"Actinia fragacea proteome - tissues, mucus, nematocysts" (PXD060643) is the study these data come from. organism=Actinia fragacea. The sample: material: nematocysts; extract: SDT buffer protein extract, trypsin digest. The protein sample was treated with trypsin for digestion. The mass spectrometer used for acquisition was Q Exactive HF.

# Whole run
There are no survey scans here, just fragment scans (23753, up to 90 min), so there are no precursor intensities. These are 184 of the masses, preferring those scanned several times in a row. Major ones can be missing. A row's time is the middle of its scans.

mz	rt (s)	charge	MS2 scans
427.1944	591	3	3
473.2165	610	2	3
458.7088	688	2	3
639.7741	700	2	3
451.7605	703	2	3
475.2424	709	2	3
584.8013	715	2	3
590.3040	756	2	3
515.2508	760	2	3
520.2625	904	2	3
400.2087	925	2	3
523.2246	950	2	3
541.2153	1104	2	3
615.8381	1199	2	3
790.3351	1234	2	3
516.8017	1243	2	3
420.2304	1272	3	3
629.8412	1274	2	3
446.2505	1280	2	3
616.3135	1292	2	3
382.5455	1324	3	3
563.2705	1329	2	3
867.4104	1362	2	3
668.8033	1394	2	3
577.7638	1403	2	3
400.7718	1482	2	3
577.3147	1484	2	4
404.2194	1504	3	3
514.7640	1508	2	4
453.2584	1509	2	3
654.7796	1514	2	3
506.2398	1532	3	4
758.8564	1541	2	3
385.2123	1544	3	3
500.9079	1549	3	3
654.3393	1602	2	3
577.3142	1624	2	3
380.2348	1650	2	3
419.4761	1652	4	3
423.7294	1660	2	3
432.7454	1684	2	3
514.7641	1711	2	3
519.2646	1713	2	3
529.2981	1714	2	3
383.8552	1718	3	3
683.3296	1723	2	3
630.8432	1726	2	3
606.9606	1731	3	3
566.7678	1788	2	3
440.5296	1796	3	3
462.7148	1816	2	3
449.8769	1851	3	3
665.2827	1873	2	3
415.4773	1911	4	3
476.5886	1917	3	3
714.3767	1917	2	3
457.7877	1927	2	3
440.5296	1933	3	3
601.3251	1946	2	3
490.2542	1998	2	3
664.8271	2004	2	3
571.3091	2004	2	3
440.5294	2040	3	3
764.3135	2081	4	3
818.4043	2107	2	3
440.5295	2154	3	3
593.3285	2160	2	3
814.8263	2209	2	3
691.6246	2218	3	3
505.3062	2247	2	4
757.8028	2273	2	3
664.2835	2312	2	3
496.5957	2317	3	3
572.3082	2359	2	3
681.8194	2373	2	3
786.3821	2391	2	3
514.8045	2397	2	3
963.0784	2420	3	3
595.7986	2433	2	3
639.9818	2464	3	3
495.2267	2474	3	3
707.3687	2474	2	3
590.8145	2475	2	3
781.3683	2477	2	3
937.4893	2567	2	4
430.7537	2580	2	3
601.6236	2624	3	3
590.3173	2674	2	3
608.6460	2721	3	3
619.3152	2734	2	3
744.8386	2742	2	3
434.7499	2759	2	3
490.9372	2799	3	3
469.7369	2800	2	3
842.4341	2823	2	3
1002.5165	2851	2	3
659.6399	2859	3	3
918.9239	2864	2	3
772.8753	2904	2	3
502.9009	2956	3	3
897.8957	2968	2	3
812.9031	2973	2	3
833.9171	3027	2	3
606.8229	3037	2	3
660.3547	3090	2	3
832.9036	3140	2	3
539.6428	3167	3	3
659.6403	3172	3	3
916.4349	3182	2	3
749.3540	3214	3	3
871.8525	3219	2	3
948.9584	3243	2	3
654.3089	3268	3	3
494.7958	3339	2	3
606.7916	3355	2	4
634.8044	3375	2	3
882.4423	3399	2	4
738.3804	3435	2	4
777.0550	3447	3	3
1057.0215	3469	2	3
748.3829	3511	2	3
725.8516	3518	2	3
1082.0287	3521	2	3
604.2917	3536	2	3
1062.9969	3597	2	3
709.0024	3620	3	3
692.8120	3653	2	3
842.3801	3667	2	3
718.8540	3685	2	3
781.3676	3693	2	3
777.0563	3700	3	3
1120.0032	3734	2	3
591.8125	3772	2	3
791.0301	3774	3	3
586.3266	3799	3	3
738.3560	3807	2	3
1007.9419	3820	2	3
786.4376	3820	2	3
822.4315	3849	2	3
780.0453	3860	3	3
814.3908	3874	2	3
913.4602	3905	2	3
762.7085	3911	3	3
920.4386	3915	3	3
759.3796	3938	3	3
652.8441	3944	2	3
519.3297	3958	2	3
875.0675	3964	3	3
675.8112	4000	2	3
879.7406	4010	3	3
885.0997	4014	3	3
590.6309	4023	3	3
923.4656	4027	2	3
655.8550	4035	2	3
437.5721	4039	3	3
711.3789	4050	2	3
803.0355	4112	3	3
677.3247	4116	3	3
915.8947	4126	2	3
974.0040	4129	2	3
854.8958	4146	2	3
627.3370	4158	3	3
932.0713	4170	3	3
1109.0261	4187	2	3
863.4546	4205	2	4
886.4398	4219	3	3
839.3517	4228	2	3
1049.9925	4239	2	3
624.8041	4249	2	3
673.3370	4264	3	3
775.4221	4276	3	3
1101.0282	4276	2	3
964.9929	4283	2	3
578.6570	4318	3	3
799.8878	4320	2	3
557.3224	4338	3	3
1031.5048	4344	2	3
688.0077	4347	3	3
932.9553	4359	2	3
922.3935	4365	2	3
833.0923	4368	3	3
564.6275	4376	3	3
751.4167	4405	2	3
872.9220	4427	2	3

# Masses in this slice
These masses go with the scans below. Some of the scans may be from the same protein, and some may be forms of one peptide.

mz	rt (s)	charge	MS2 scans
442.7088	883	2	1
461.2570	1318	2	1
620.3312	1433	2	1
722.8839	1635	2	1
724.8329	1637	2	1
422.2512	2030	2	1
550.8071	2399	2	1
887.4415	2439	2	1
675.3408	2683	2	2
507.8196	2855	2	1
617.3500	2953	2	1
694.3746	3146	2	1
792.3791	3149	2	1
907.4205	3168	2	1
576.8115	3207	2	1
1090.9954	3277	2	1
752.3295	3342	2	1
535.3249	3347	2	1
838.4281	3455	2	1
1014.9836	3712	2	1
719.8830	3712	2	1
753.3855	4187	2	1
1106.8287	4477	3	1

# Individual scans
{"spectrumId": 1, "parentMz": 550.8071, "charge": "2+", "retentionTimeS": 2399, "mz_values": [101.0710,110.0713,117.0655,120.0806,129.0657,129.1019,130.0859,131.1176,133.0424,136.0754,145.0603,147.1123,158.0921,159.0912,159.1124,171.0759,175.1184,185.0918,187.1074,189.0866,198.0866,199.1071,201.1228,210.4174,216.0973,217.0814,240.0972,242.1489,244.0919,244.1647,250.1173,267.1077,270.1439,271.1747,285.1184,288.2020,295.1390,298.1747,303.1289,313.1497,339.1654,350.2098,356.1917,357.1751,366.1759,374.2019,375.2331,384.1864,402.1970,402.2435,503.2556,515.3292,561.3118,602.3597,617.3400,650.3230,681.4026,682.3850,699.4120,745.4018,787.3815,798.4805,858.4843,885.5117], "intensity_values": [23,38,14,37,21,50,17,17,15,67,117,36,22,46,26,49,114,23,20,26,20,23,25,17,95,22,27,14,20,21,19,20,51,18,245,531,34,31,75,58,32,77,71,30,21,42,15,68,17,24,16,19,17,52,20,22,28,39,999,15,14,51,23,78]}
Candidate peptides:
1. SGASVPSILNR | secure
Peak assignments: int(GA-CO) (101.07) | a2 (117.07) | int(GA) (129.07) | b2 (145.06) | y1-NH3 (158.09) | int(SV-CO) (159.11) | y1 (175.12) | int(PS) (185.09) | int(SV) (187.11) | b3-H2O (198.09) | int(SI) (201.12) | b3 (216.10) | b4-H2O (285.12) | int(PSI) (298.17) | b4 (303.13) | y6++ (350.21) | a5 (374.20) | b5-H2O (384.19) | b5 (402.20) | y3 (402.24) | y4 (515.33) | y5 (602.36) | y6-H2O (681.40) | y6-NH3 (682.39) | y6 (699.41) | y7 (798.48) | y8 (885.51)

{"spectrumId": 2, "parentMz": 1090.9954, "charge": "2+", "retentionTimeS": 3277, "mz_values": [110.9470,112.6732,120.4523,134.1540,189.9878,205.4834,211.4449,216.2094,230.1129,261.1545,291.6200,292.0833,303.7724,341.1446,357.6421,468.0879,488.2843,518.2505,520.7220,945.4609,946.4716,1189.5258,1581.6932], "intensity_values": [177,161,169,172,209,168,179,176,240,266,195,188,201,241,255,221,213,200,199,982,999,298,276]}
Candidate peptides:
1. QTEIEDYLEDPSTGDQVNK | probable
Peak assignments: b2 (230.11) | y2 (261.15) | b3-H2O (341.14) | y4 (488.28) | y9 (945.46) | y9 M+1 (946.47) | y11 (1189.53)

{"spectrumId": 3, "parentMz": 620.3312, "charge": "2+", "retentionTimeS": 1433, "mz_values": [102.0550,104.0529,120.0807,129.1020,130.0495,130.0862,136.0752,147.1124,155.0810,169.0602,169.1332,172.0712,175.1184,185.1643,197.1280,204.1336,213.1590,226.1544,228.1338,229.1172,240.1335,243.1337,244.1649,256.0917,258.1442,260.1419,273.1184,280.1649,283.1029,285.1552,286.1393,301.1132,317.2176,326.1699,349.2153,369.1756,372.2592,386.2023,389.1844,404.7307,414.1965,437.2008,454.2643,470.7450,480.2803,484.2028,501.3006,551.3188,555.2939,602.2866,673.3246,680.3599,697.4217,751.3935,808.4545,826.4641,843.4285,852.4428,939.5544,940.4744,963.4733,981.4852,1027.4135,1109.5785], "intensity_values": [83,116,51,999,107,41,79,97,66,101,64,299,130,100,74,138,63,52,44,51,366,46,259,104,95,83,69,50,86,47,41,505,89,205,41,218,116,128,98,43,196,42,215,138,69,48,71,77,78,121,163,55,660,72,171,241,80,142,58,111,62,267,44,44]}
Candidate peptides:
1. (ac)-SGNIEPVEKPK | secure
Peak assignments: a1 (102.06) | y1-H2O (129.10) | b1 (130.05) | y1-NH3 (130.09) | y1 (147.11) | b2-H2O (169.06) | y2-H2O (226.15) | y2 (244.16) | a3 (273.12) | b3-H2O (283.10) | int(GNI) (285.16) | b3 (301.11) | int(EPV) (326.17) | y6++ (349.22) | y3 (372.26) | a4 (386.20) | y7-H2O++ (404.73) | b4 (414.20) | int(PVEK) (454.26) | y4 (501.30) | y6 (697.42) | y7-H2O (808.45) | y7 (826.46) | y8 (939.55)
Another precursor seems to contribute: MKETAEAYLGK, charge 2, m/z 620.82; its peaks: y2 (204.13) | b2 (260.14) | y3 (317.22) | b3 (389.18) | y4 (480.28) | y5 (551.32) | y6 (680.36) | y7 (751.39) | y8 (852.44) | y9 (981.49) | y10 (1109.58)

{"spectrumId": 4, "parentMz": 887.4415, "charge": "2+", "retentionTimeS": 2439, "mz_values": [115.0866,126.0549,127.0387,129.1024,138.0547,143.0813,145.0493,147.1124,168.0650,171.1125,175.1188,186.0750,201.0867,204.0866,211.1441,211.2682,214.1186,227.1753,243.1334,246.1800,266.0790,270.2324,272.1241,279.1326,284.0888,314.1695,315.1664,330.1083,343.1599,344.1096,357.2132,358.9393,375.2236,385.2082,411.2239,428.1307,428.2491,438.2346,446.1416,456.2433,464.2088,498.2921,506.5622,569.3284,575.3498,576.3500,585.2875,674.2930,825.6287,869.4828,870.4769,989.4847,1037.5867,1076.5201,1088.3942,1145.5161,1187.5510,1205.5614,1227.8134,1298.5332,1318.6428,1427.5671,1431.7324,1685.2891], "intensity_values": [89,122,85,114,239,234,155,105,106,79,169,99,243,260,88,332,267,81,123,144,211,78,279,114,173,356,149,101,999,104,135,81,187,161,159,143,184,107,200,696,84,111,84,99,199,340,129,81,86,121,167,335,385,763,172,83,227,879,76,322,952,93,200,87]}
Candidate peptides:
1. AAAEIIESTGNENVEVK | probable
Peak assignments: a2 (115.09) | y1-H2O (129.10) | b2 (143.08) | y1 (147.11) | int(AE) (201.09) | b3 (214.12) | int(II) (227.18) | int(EI) (243.13) | y2 (246.18) | int(AAE) (272.12) | int(AEI) (314.17) | a4 (315.17) | b4 (343.16) | y3-H2O (357.21) | y3 (375.22) | int(AAEI) (385.21) | a5 (428.25) | b5-H2O (438.23) | b5 (456.24) | b6 (569.33) | y9 (989.48) | y10 (1076.52) | y11-H2O (1187.55) | y11 (1205.56) | y12 (1318.64) | y13 (1431.73)

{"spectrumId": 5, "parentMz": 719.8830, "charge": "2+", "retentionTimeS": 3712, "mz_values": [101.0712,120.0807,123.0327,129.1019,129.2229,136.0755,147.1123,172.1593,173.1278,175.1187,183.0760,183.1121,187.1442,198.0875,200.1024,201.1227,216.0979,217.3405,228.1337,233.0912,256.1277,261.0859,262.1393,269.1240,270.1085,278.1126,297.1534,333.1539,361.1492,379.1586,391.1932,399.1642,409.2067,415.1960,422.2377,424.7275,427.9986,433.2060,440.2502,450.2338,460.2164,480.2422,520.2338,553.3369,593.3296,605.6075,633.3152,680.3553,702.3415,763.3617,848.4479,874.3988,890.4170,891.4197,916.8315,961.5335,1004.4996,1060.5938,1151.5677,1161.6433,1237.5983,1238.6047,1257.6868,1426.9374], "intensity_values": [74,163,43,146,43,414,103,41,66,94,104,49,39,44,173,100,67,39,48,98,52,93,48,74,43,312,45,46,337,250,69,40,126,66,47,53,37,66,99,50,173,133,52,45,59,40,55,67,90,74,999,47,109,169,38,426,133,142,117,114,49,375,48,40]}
Candidate peptides:
1. YNTVLPASLAFDK | secure
Peak assignments: immonium F (120.08) | y1-H2O (129.10) | immonium Y (136.08) | y1 (147.11) | int(TV-CO) (173.13) | int(TV-H2O) (183.11) | int(NT-H2O) (198.09) | int(TV) (201.12) | int(NT) (216.10) | int(PAS) (256.13) | b2-NH3 (261.09) | y2 (262.14) | b2 (278.11) | b3-H2O (361.15) | b3 (379.16) | y3-H2O (391.19) | y3 (409.21) | y8++ (424.73) | int(PASLA) (440.25) | b4-H2O (460.22) | y4 (480.24) | y5 (593.33) | y6 (680.36) | y8 (848.45) | y9 (961.53) | y10 (1060.59) | y11 (1161.64) | y12-H2O (1257.69)
Another precursor seems to contribute: AQSFIQELESER, charge 2, m/z 718.85; its peaks: y1 (175.12) | b2 (200.10) | y4 (520.23) | y5 (633.32) | y7 (890.42) | y10 (1237.60)

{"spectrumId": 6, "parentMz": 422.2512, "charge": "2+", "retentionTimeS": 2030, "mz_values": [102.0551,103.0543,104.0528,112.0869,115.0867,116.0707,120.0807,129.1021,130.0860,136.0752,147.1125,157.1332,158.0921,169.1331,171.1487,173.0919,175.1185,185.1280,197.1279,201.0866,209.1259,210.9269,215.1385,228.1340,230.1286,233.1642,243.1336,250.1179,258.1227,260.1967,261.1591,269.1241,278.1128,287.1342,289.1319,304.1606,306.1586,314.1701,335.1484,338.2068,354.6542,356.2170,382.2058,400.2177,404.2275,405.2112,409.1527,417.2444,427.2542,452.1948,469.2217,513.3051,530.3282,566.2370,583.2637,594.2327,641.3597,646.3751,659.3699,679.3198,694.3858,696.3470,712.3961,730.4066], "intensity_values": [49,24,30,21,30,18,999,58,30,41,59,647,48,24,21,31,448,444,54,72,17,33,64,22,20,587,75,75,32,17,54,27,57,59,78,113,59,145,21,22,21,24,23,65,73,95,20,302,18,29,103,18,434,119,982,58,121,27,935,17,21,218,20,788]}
Candidate peptides:
1. LAELIER | secure
Peak assignments: immonium E (102.06) | immonium R-NH3 (112.09) | a2 (157.13) | y1-NH3 (158.09) | int(AE-CO) (173.09) | y1 (175.12) | b2 (185.13) | int(AE) (201.09) | int(EL-CO) (215.14) | int(EL) (243.13) | y2-NH3 (287.13) | y2 (304.16) | b3 (314.17) | int(ELI-H2O) (338.21) | int(ELI) (356.22) | y3-NH3 (400.22) | y3 (417.24) | b4 (427.25) | y4-NH3 (513.31) | y4 (530.33) | y5-H2O (641.36) | y5 (659.37) | y6-H2O (712.40) | y6 (730.41)

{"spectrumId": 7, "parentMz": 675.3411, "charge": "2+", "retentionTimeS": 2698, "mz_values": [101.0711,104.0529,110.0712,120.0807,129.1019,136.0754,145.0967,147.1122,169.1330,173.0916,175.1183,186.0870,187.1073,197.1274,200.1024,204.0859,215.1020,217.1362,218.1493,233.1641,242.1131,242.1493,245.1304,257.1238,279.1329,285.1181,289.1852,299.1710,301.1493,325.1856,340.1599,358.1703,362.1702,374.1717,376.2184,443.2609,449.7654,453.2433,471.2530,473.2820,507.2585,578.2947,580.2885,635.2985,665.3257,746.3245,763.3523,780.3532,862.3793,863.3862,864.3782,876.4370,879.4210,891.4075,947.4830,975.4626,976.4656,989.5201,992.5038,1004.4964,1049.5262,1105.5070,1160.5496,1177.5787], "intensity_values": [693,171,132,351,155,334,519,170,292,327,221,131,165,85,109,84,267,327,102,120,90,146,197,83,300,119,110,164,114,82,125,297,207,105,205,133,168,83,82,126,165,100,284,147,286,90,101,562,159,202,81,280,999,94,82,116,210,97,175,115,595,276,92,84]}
Candidate peptides: unassigned

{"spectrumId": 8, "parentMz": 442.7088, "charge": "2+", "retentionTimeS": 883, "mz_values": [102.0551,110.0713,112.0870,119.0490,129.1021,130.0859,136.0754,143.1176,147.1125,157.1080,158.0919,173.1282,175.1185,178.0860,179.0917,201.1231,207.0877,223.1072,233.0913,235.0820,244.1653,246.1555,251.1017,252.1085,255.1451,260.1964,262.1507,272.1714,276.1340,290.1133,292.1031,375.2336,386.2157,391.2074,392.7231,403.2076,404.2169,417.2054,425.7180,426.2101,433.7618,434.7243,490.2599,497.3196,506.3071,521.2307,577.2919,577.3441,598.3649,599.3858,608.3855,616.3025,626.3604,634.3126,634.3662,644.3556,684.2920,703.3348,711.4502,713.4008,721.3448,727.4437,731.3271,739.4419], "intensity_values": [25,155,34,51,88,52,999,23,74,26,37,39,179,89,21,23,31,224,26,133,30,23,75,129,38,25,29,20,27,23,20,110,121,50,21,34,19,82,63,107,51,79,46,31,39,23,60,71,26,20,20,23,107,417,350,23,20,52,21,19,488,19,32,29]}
Candidate peptides:
1. YSGSDLSR | secure
Peak assignments: immonium R-NH3 (112.09) | immonium Y (136.08) | y1-H2O (157.11) | y1-NH3 (158.09) | int(LS-CO) (173.13) | y1 (175.12) | int(LS) (201.12) | a2 (223.11) | b2-H2O (233.09) | b2 (251.10) | y2 (262.15) | b3-H2O (290.11) | y3 (375.23) | y4 (490.26) | y5 (577.29) | y6-H2O (616.30) | y6 (634.31) | y7-H2O (703.33) | y7 (721.34)

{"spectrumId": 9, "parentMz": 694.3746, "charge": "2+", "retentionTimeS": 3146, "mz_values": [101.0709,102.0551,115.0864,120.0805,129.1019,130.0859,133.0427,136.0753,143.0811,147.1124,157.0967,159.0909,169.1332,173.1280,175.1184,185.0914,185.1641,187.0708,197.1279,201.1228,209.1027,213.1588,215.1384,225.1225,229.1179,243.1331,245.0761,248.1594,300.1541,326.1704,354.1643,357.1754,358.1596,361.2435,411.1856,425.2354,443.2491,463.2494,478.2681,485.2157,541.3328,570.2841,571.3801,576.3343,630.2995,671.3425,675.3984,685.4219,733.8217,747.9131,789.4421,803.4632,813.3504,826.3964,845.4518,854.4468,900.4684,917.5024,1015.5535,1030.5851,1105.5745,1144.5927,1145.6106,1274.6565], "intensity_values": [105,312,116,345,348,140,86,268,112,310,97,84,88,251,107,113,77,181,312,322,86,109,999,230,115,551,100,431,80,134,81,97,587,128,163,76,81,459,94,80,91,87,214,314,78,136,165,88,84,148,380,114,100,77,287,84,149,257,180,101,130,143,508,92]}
Candidate peptides:
1. IEDLQNVLSQTK | secure
Peak assignments: immonium Q (101.07) | immonium E (102.06) | y1-H2O (129.10) | y1-NH3 (130.09) | y1 (147.11) | int(LS-CO) (173.13) | int(VL-CO) (185.16) | int(LS) (201.12) | int(VL) (213.16) | a2 (215.14) | b2-H2O (225.12) | int(DL) (229.12) | b2 (243.13) | int(ED) (245.08) | y2 (248.16) | int(DLQ) (357.18) | b3 (358.16) | y4 (463.25) | y5 (576.33) | y6 (675.40) | y7 (789.44) | y8-NH3 (900.47) | y8 (917.50) | y9 (1030.59) | y10 (1145.61) | y11 (1274.66)

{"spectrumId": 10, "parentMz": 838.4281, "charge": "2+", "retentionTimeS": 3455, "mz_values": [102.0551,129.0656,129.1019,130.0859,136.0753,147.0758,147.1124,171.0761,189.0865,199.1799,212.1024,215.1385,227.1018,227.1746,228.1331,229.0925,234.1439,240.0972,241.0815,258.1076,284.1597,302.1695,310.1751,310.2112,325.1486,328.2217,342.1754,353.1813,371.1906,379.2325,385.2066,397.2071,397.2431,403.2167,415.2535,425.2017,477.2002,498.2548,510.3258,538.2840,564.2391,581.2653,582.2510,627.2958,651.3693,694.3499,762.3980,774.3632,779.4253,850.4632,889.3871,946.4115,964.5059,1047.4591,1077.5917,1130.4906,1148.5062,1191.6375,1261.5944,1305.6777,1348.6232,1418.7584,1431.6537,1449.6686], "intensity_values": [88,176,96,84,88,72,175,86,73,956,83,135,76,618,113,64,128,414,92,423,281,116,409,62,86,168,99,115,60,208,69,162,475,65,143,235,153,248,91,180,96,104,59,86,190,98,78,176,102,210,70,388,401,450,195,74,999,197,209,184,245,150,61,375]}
Candidate peptides:
1. LITSITTGDFETYSK | secure
Peak assignments: immonium E (102.06) | y1-H2O (129.10) | y1-NH3 (130.09) | immonium Y (136.08) | y1 (147.11) | int(TS-H2O) (171.08) | int(TS) (189.09) | a2 (199.18) | int(IT) (215.14) | b2 (227.17) | y2 (234.14) | int(ITS-H2O) (284.16) | int(ITS) (302.17) | b3-H2O (310.21) | b3 (328.22) | y3 (397.21) | b4-H2O (397.24) | int(TSIT) (403.22) | b4 (415.25) | y4 (498.25) | b5-H2O (510.33) | y5 (627.30) | y6 (774.36) | y7 (889.39) | y8 (946.41) | y9 (1047.46) | y10-H2O (1130.49) | y10 (1148.51) | y11 (1261.59) | y12 (1348.62) | y13-H2O (1431.65) | y13 (1449.67)

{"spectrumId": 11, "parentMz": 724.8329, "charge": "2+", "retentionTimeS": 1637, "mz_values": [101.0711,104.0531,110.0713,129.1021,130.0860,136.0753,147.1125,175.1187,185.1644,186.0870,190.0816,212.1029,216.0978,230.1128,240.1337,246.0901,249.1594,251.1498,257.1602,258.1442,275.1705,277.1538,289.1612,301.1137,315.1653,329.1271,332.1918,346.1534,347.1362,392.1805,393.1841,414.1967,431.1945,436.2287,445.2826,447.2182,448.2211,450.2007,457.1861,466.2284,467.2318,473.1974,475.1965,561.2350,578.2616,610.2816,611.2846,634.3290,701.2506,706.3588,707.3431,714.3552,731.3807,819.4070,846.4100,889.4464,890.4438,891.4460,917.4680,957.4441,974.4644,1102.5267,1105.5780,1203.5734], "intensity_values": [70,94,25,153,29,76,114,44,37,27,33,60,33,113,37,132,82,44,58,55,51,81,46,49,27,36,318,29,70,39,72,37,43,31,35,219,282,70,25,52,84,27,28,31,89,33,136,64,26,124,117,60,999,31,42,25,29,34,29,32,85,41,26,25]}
Candidate peptides:
1. MNTQQDPPTFNR | secure
Peak assignments: immonium Q (101.07) | immonium M (104.05) | y1 (175.12) | b2 (246.09) | y2 (289.16) | b3-H2O (329.13) | b3 (347.14) | y3 (436.23) | b4-H2O (457.19) | int(TQQD) (473.20) | b4 (475.20) | y5 (634.33) | b6-NH3 (701.25) | y6-NH3 (714.36) | y6 (731.38) | y7 (846.41) | y8-NH3 (957.44) | y8 (974.46) | y9 (1102.53) | y10 (1203.57)

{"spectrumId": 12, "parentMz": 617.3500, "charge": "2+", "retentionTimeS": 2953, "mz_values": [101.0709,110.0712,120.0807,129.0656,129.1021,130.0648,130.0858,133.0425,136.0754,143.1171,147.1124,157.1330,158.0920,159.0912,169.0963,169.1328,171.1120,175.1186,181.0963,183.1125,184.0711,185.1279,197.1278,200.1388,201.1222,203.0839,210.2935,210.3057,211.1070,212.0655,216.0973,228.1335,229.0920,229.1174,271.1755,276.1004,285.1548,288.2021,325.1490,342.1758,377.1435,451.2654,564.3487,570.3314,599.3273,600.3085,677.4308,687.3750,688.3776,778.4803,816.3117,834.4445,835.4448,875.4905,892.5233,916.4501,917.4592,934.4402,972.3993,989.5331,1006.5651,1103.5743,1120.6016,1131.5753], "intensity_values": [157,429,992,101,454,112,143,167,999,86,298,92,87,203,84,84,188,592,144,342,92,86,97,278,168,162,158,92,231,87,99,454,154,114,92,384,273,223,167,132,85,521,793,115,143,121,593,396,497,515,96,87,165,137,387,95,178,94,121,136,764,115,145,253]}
Candidate peptides:
1. LNNNTILYLR | secure
Peak assignments: immonium Y (136.08) | y1-NH3 (158.09) | y1 (175.12) | a2 (200.14) | b2-NH3 (211.11) | int(NT) (216.10) | b2 (228.13) | int(NN) (229.09) | y2-NH3 (271.18) | y2 (288.20) | b3-NH3 (325.15) | b3 (342.18) | y3 (451.27) | y4 (564.35) | y5 (677.43) | y6 (778.48) | y7-NH3 (875.49) | y7 (892.52) | y8-NH3 (989.53) | y8 (1006.57) | y9-NH3 (1103.57) | y9 (1120.60)

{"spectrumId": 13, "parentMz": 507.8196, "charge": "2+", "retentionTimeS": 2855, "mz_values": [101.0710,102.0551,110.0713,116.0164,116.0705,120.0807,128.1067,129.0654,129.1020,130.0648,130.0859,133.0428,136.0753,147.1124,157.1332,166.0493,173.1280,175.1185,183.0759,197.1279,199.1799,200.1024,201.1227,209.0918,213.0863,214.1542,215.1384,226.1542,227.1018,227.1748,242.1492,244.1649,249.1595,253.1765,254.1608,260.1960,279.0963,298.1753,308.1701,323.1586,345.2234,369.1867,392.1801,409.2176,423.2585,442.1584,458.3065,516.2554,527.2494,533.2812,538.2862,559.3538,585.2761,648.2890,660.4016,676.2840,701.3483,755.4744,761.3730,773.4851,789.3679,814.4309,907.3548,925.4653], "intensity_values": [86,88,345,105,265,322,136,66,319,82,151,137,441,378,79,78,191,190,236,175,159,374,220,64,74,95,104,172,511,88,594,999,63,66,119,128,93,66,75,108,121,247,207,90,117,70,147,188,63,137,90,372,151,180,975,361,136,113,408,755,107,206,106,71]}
Candidate peptides:
1. GAILTTIVAR | secure
Peak assignments: a2 (101.07) | b2 (129.07) | y1 (175.12) | a3 (214.15) | b3 (242.15) | y3 (345.22) | y4 (458.31) | y5 (559.35) | y6 (660.40) | y7-H2O (755.47) | y7 (773.49)

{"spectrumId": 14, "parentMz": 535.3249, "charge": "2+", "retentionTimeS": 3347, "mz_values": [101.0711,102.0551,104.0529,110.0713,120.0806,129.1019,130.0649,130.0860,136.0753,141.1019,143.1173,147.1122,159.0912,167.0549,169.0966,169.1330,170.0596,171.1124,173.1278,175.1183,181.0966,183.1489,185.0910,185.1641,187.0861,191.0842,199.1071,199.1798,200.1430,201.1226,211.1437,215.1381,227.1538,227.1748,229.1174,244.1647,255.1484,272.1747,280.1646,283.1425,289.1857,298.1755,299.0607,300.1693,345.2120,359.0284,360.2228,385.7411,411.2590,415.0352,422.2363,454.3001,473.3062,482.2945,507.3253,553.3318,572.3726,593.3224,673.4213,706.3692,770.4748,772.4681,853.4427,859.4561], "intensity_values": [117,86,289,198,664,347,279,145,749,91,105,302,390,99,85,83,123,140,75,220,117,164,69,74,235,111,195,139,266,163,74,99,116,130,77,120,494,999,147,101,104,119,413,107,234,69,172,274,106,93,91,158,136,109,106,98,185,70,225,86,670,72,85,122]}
Candidate peptides:
1. WLPTVIAAAK | secure
Peak assignments: y1-H2O (129.10) | y1-NH3 (130.09) | y1 (147.11) | immonium W (159.09) | y2-NH3 (201.12) | a2 (272.17) | int(PTV-H2O) (280.16) | y3 (289.19) | int(PTV) (298.18) | b2 (300.17) | y4 (360.22) | y8++ (385.74) | int(LPTV) (411.26) | y5 (473.31) | int(PTVIA) (482.29) | int(PTVIAA) (553.33) | y6 (572.37) | y7 (673.42) | y8 (770.47)

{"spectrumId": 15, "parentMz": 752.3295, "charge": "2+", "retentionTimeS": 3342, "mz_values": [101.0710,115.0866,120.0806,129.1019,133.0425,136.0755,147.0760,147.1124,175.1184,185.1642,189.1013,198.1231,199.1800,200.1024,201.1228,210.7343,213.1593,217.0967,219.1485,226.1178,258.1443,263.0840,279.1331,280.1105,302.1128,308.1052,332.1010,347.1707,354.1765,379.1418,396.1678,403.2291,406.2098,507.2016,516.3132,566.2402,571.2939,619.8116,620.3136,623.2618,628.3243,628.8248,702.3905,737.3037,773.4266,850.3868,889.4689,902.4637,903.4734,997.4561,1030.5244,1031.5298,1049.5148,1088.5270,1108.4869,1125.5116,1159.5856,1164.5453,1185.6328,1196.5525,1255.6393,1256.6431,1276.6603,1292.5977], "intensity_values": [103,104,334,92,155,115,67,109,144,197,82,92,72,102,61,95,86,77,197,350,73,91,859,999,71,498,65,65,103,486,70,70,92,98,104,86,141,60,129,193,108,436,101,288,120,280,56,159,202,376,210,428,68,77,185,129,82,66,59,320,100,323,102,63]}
Candidate peptides:
1. C(cam)FAQFLNGC(cam)MQK | secure
Peak assignments: immonium Q (101.07) | immonium F (120.08) | y1-H2O (129.10) | a1 (133.04) | y1 (147.11) | int(AQ) (200.10) | y2-NH3 (258.14) | a2 (280.11) | b2 (308.11) | int(NGC(cam)) (332.10) | int(FAQ) (347.17) | b3 (379.14) | y3 (406.21) | b4 (507.20) | y4 (566.24) | y5 (623.26) | y6 (737.30) | y7 (850.39) | y8 (997.46) | y9-NH3 (1108.49) | y9 (1125.51) | y10 (1196.55)
Another precursor seems to contribute: FVPQQEAWIVER, charge 2, m/z 751.39; its peaks: y1 (175.12) | y3 (403.23) | y4 (516.31) | y5 (702.39) | y6 (773.43) | y7 (902.46) | y8 (1030.52) | y10 (1255.64)

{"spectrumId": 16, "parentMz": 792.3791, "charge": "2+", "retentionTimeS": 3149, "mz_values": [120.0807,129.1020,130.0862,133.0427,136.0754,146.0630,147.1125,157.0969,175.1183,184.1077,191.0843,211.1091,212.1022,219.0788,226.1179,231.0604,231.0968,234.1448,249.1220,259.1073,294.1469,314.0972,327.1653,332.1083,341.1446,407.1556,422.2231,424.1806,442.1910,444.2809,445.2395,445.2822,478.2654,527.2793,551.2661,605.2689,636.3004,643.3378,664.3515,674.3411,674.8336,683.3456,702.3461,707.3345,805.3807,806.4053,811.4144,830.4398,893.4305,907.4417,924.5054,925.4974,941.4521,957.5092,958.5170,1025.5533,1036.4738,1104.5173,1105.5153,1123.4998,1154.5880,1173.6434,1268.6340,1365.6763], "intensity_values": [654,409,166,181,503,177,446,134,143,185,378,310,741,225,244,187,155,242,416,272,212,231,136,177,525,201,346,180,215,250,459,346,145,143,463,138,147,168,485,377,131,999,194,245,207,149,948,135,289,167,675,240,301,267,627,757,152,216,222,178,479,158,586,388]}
Candidate peptides:
1. MSPNETLFLESTSK | probable
Peak assignments: immonium F (120.08) | y1-H2O (129.10) | y1-NH3 (130.09) | y1 (147.11) | int(PN-CO) (184.11) | a2 (191.08) | int(PN) (212.10) | b2 (219.08) | int(ET) (231.10) | y2 (234.14) | int(PNE) (341.14) | y4 (422.22) | int(PNET) (442.19) | y5 (551.27) | y6 (664.35) | y12-H2O++ (674.34) | y12-NH3++ (674.83) | y12++ (683.35) | int(PNETLF) (702.35) | y7 (811.41) | y8 (924.51) | y9 (1025.55) | y10 (1154.59) | y11 (1268.63) | y12 (1365.68)

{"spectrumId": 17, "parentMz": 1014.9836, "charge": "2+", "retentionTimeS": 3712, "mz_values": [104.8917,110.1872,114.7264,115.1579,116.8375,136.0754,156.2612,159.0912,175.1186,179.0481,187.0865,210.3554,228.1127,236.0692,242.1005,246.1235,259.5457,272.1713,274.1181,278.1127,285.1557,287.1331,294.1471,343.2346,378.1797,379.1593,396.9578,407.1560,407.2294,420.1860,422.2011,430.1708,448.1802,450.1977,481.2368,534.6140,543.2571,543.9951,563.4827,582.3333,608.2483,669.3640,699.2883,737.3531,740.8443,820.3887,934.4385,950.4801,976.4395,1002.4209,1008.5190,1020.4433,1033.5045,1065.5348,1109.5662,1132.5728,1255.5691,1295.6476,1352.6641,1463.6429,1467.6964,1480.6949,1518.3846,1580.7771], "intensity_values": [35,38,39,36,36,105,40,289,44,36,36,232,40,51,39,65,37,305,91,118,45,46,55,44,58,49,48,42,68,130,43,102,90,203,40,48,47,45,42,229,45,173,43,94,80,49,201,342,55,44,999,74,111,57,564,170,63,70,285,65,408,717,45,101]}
Candidate peptides:
1. SSSWIDGWTPNQSPNVPR via the M+1 peak | secure
Peak assignments: immonium W (159.09) | y1 (175.12) | int(SW-CO) (246.12) | y2 (272.17) | int(SW) (274.12) | a4 (420.19) | b4-H2O (430.17) | b4 (448.18) | b5-H2O (543.26) | y5 (582.33) | y6 (669.36) | b9-H2O (1002.42) | y9 (1008.52) | b9 (1020.44) | y10 (1109.57) | y11 (1295.65) | y12 (1352.66) | y13 (1467.70) | y14 (1580.78)

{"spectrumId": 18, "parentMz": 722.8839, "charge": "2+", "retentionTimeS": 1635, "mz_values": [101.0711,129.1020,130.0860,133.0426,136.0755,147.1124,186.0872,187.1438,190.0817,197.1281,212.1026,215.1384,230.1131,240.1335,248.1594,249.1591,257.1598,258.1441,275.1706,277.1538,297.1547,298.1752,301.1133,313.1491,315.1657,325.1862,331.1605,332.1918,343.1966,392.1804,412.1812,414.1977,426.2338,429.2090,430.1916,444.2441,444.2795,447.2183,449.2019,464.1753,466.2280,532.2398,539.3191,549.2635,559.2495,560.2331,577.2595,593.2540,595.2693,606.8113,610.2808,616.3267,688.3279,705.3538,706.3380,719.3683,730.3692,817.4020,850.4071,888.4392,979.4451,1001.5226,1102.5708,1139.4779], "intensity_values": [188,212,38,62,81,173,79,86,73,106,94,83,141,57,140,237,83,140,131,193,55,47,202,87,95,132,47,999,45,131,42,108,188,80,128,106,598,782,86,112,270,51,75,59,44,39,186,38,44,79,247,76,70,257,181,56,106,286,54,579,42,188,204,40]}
Candidate peptides:
1. LTQTIASNGN(deam)PVTK | probable
2. LTQTIASN(deam)GNPVTK | outside chance
Peak assignments, taking the likeliest candidate: immonium Q (101.07) | y1-H2O (129.10) | y1-NH3 (130.09) | y1 (147.11) | a2 (187.14) | b2-H2O (197.13) | b2 (215.14) | y2 (248.16) | int(PVT) (298.18) | int(TQT-H2O) (313.15) | b3-H2O (325.19) | int(TQT) (331.16) | b3 (343.20) | b4-H2O (426.23) | b4 (444.24) | y4 (444.28) | b5-H2O (539.32) | y12-H2O++ (606.81) | y6 (616.33) | y7 (730.37) | y8 (817.40) | y9 (888.44) | y10 (1001.52) | y11 (1102.57)

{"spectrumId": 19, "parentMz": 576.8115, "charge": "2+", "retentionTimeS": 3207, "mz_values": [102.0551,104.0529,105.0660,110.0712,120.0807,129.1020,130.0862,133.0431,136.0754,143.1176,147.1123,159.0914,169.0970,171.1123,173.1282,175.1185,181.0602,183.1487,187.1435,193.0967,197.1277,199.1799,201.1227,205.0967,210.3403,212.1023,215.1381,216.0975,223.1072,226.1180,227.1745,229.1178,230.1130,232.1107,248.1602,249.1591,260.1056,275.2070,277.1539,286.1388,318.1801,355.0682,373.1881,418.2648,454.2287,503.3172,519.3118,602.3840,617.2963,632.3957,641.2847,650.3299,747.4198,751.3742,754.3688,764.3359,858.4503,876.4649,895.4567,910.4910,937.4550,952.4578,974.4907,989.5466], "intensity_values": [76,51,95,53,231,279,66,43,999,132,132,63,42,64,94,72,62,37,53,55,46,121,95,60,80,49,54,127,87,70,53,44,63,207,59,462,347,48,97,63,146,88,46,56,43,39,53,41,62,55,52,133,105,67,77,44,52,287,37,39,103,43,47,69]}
Candidate peptides:
1. YLEDLTGLTK | secure
Peak assignments: immonium E (102.06) | y1-H2O (129.10) | y1-NH3 (130.09) | immonium Y (136.08) | y1 (147.11) | y2 (248.16) | a2 (249.16) | b2 (277.15) | y4 (418.26) | y5 (519.31) | y6 (632.40) | y7 (747.42) | y8-H2O (858.45) | y8 (876.46) | y9 (989.55)

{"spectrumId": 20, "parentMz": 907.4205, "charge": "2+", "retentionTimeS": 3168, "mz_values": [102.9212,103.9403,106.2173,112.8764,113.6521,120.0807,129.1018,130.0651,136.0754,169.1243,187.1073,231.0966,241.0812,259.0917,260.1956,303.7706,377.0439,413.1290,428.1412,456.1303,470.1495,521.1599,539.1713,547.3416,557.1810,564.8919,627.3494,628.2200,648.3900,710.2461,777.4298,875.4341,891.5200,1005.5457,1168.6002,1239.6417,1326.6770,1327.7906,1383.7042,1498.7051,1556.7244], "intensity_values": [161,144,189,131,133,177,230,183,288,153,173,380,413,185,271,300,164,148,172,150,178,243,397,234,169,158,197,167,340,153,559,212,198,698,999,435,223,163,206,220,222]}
Candidate peptides:
1. EEGDGSAYDIETSSIIK | secure
Peak assignments: y1-H2O (129.10) | immonium Y (136.08) | a2 (231.10) | b2-H2O (241.08) | b2 (259.09) | y2 (260.20) | b4-H2O (413.13) | b5-H2O (470.15) | y5 (547.34) | b6-H2O (557.18) | b7-H2O (628.22) | y6 (648.39) | y7 (777.43) | y9 (1005.55) | y10 (1168.60) | y11 (1239.64) | y12 (1326.68) | y13 (1383.70) | y14 (1498.71)

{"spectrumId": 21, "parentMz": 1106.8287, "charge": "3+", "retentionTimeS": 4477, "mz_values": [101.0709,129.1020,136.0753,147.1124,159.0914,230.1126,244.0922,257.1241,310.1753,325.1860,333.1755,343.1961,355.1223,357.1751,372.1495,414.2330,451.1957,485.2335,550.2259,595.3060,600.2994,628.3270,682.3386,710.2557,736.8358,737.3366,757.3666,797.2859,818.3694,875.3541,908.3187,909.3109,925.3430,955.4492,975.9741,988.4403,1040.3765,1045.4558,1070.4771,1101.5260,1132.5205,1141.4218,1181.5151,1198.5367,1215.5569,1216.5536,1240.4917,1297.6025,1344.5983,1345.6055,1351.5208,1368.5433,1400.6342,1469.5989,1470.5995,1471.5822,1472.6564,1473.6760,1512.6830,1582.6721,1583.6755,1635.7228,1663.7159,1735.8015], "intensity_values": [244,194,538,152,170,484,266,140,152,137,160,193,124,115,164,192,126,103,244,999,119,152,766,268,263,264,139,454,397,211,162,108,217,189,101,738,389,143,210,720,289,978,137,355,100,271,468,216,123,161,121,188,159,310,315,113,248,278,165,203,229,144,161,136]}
Candidate peptides:
1. TQLDGLEQC(cam)VANAGSDFSQVQDC(cam)ISPSTKY | probable
Peak assignments: immonium Q (101.07) | immonium Y (136.08) | b2 (230.11) | int(ANA) (257.12) | y2 (310.18) | b3-H2O (325.19) | b3 (343.20) | int(QLD) (357.18) | int(PSTK) (414.23) | y5 (595.31) | b6 (628.33) | y6 (682.34) | b7 (757.37) | y8 (955.45) | b9 (1045.46) | y9 (1070.48) | y10-NH3 (1181.52) | y10 (1198.54) | b11 (1215.56) | y11 (1297.60) | b13 (1400.63) | y13 (1512.68)

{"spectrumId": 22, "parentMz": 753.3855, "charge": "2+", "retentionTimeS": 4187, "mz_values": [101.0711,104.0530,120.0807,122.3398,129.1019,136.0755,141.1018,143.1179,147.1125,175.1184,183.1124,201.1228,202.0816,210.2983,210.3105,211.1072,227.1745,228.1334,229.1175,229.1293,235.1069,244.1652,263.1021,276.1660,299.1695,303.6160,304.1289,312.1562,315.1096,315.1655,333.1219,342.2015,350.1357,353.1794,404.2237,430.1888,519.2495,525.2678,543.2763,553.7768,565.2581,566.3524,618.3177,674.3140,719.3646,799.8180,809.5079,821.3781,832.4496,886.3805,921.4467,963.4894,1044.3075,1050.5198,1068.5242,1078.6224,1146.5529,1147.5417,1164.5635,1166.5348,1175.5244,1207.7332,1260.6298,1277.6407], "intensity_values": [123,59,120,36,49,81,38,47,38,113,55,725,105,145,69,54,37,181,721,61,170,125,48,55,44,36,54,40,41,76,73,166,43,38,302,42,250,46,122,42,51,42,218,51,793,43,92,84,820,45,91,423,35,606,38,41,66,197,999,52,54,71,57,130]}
Candidate peptides:
1. DLINSMLTVDQTR | secure
Peak assignments: immonium Q (101.07) | immonium M (104.05) | y1 (175.12) | a2 (201.12) | int(NS) (202.08) | b2-H2O (211.11) | int(LI) (227.17) | int(IN) (228.13) | b2 (229.12) | y2 (276.17) | int(NSM-H2O) (315.11) | int(INS) (315.17) | int(NSM) (333.12) | b3 (342.20) | y3 (404.22) | y4 (519.25) | b5-H2O (525.27) | b5 (543.28) | y5 (618.32) | b6 (674.31) | y6 (719.36) | y7 (832.45) | y8 (963.49) | y9 (1050.52) | y10-H2O (1146.55) | y10-NH3 (1147.54) | y10 (1164.56) | y11-NH3 (1260.63) | y11 (1277.64)

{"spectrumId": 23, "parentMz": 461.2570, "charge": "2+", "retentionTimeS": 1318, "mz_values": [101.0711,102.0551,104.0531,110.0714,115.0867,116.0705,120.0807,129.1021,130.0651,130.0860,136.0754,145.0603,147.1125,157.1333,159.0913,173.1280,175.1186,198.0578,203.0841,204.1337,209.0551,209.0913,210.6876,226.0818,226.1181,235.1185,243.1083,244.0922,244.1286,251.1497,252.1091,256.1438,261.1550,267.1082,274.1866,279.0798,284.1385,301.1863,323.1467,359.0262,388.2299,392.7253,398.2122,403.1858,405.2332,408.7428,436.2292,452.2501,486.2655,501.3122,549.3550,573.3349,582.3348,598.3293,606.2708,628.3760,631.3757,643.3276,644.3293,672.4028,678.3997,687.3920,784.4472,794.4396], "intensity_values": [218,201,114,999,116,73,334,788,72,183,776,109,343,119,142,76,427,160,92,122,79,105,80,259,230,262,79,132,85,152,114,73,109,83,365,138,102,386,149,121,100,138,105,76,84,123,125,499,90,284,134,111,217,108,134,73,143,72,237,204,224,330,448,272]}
Candidate peptides:
1. HPWIVNR | probable
Peak assignments: immonium H (110.07) | immonium W (159.09) | y1 (175.12) | b2 (235.12) | y3 (388.23) | y6++ (392.73) | b3-H2O (403.19) | precursor-H2O++ (452.25) | y4 (501.31) | y5 (687.39) | y6 (784.45)

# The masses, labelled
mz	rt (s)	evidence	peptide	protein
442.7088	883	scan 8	YSGSDLSR	Collagen alpha-1(XII) chain-like (A0A6P8IFA0)
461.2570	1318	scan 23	HPWIVNR	calcium/calmodulin-dependent protein kinase (A0A6P8H9H1)
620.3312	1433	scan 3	(ac)-SGNIEPVEKPK	Retinal dehydrogenase 1-like (A0A6P8J5M4)
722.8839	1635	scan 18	LTQTIASNGN(deam)PVTK (site uncertain)	calcium/calmodulin-dependent protein kinase (A0A6P8H9H1)
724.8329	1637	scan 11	MNTQQDPPTFNR	V-type proton ATPase subunit a (A0A6P8JEJ3)
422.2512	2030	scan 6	LAELIER	Retinal dehydrogenase 1-like (A0A6P8J5M4)
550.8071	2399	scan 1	SGASVPSILNR	V-type proton ATPase subunit a (A0A6P8JEJ3)
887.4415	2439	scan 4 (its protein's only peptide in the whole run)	AAAEIIESTGNENVEVK	Retinol dehydrogenase 12-like (A0A6P8IWU3) (rests on one peptide)
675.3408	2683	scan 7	no label	-
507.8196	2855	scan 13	GAILTTIVAR	calcium/calmodulin-dependent protein kinase (A0A6P8H9H1)
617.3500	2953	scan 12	LNNNTILYLR	Ras-related GTP-binding protein C-like (A0A6P8IFX9)
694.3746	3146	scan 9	IEDLQNVLSQTK	V-type proton ATPase subunit a (A0A6P8JEJ3)
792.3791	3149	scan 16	MSPNETLFLESTSK	Ras-related GTP-binding protein C-like (A0A6P8IFX9)
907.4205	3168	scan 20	EEGDGSAYDIETSSIIK	Ras-related GTP-binding protein C-like (A0A6P8IFX9)
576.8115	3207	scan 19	YLEDLTGLTK	Ubiquitin-like modifier-activating enzyme ATG7 (A0A6P8H049)
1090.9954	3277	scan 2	QTEIEDYLEDPSTGDQVNK	V-type proton ATPase subunit a (A0A6P8JEJ3)
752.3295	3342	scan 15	C(cam)FAQFLNGC(cam)MQK	Uncharacterized protein LOC116287481 (A0A6P8H335)
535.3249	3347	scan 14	WLPTVIAAAK	Ubiquitin-like modifier-activating enzyme ATG7 (A0A6P8H049)
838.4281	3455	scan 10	LITSITTGDFETYSK	calcium/calmodulin-dependent protein kinase (A0A6P8H9H1)
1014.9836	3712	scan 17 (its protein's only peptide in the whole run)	SSSWIDGWTPNQSPNVPR via the M+1 peak	Uncharacterized protein LOC116295451 isoform X1 (A0A6P8I2I9) (rests on one peptide)
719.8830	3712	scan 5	YNTVLPASLAFDK	Ubiquitin-like modifier-activating enzyme ATG7 (A0A6P8H049)
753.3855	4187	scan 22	DLINSMLTVDQTR	calcium/calmodulin-dependent protein kinase (A0A6P8H9H1)
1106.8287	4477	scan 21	TQLDGLEQC(cam)VANAGSDFSQVQDC(cam)ISPSTKY	Uncharacterized protein LOC116287481 (A0A6P8H335)

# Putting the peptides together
- Scans 1, 2, 9 and 11: 4 peptides of V-type proton ATPase subunit a (LOC116308517, A0A6P8JEJ3, Actinia tenebrosa). These scans cover residues 207-225, 273-284 and 352-374 of its 841 residues.
- Scans 3 and 6: 2 peptides of Retinal dehydrogenase 1-like (LOC116308659, A0A6P8J5M4, Actinia tenebrosa). These scans cover residues 2-12 and 87-93 of its 495 residues.
- Scans 5, 14 and 19: 3 peptides of Ubiquitin-like modifier-activating enzyme ATG7 (LOC116286657, A0A6P8H049, Actinia tenebrosa). These scans cover residues 254-263, 395-407 and 436-445 of its 466 residues.
- Scans 10, 13, 18, 22 and 23: 5 peptides of calcium/calmodulin-dependent protein kinase (LOC116289403, A0A6P8H9H1, Actinia tenebrosa). These scans cover residues 247-259, 269-275, 302-311, 383-397 and 460-473 of its 504 residues.
- Scans 12, 16 and 20: 3 peptides of Ras-related GTP-binding protein C-like (LOC116300816, A0A6P8IFX9, Actinia tenebrosa). These scans cover residues 63-76 and 281-307 of its 385 residues.
- Scans 15 and 21: 2 peptides of Uncharacterized protein LOC116287481 (LOC116287481, A0A6P8H335, Actinia tenebrosa). These scans cover residues 79-90 and 93-122 of its 122 residues.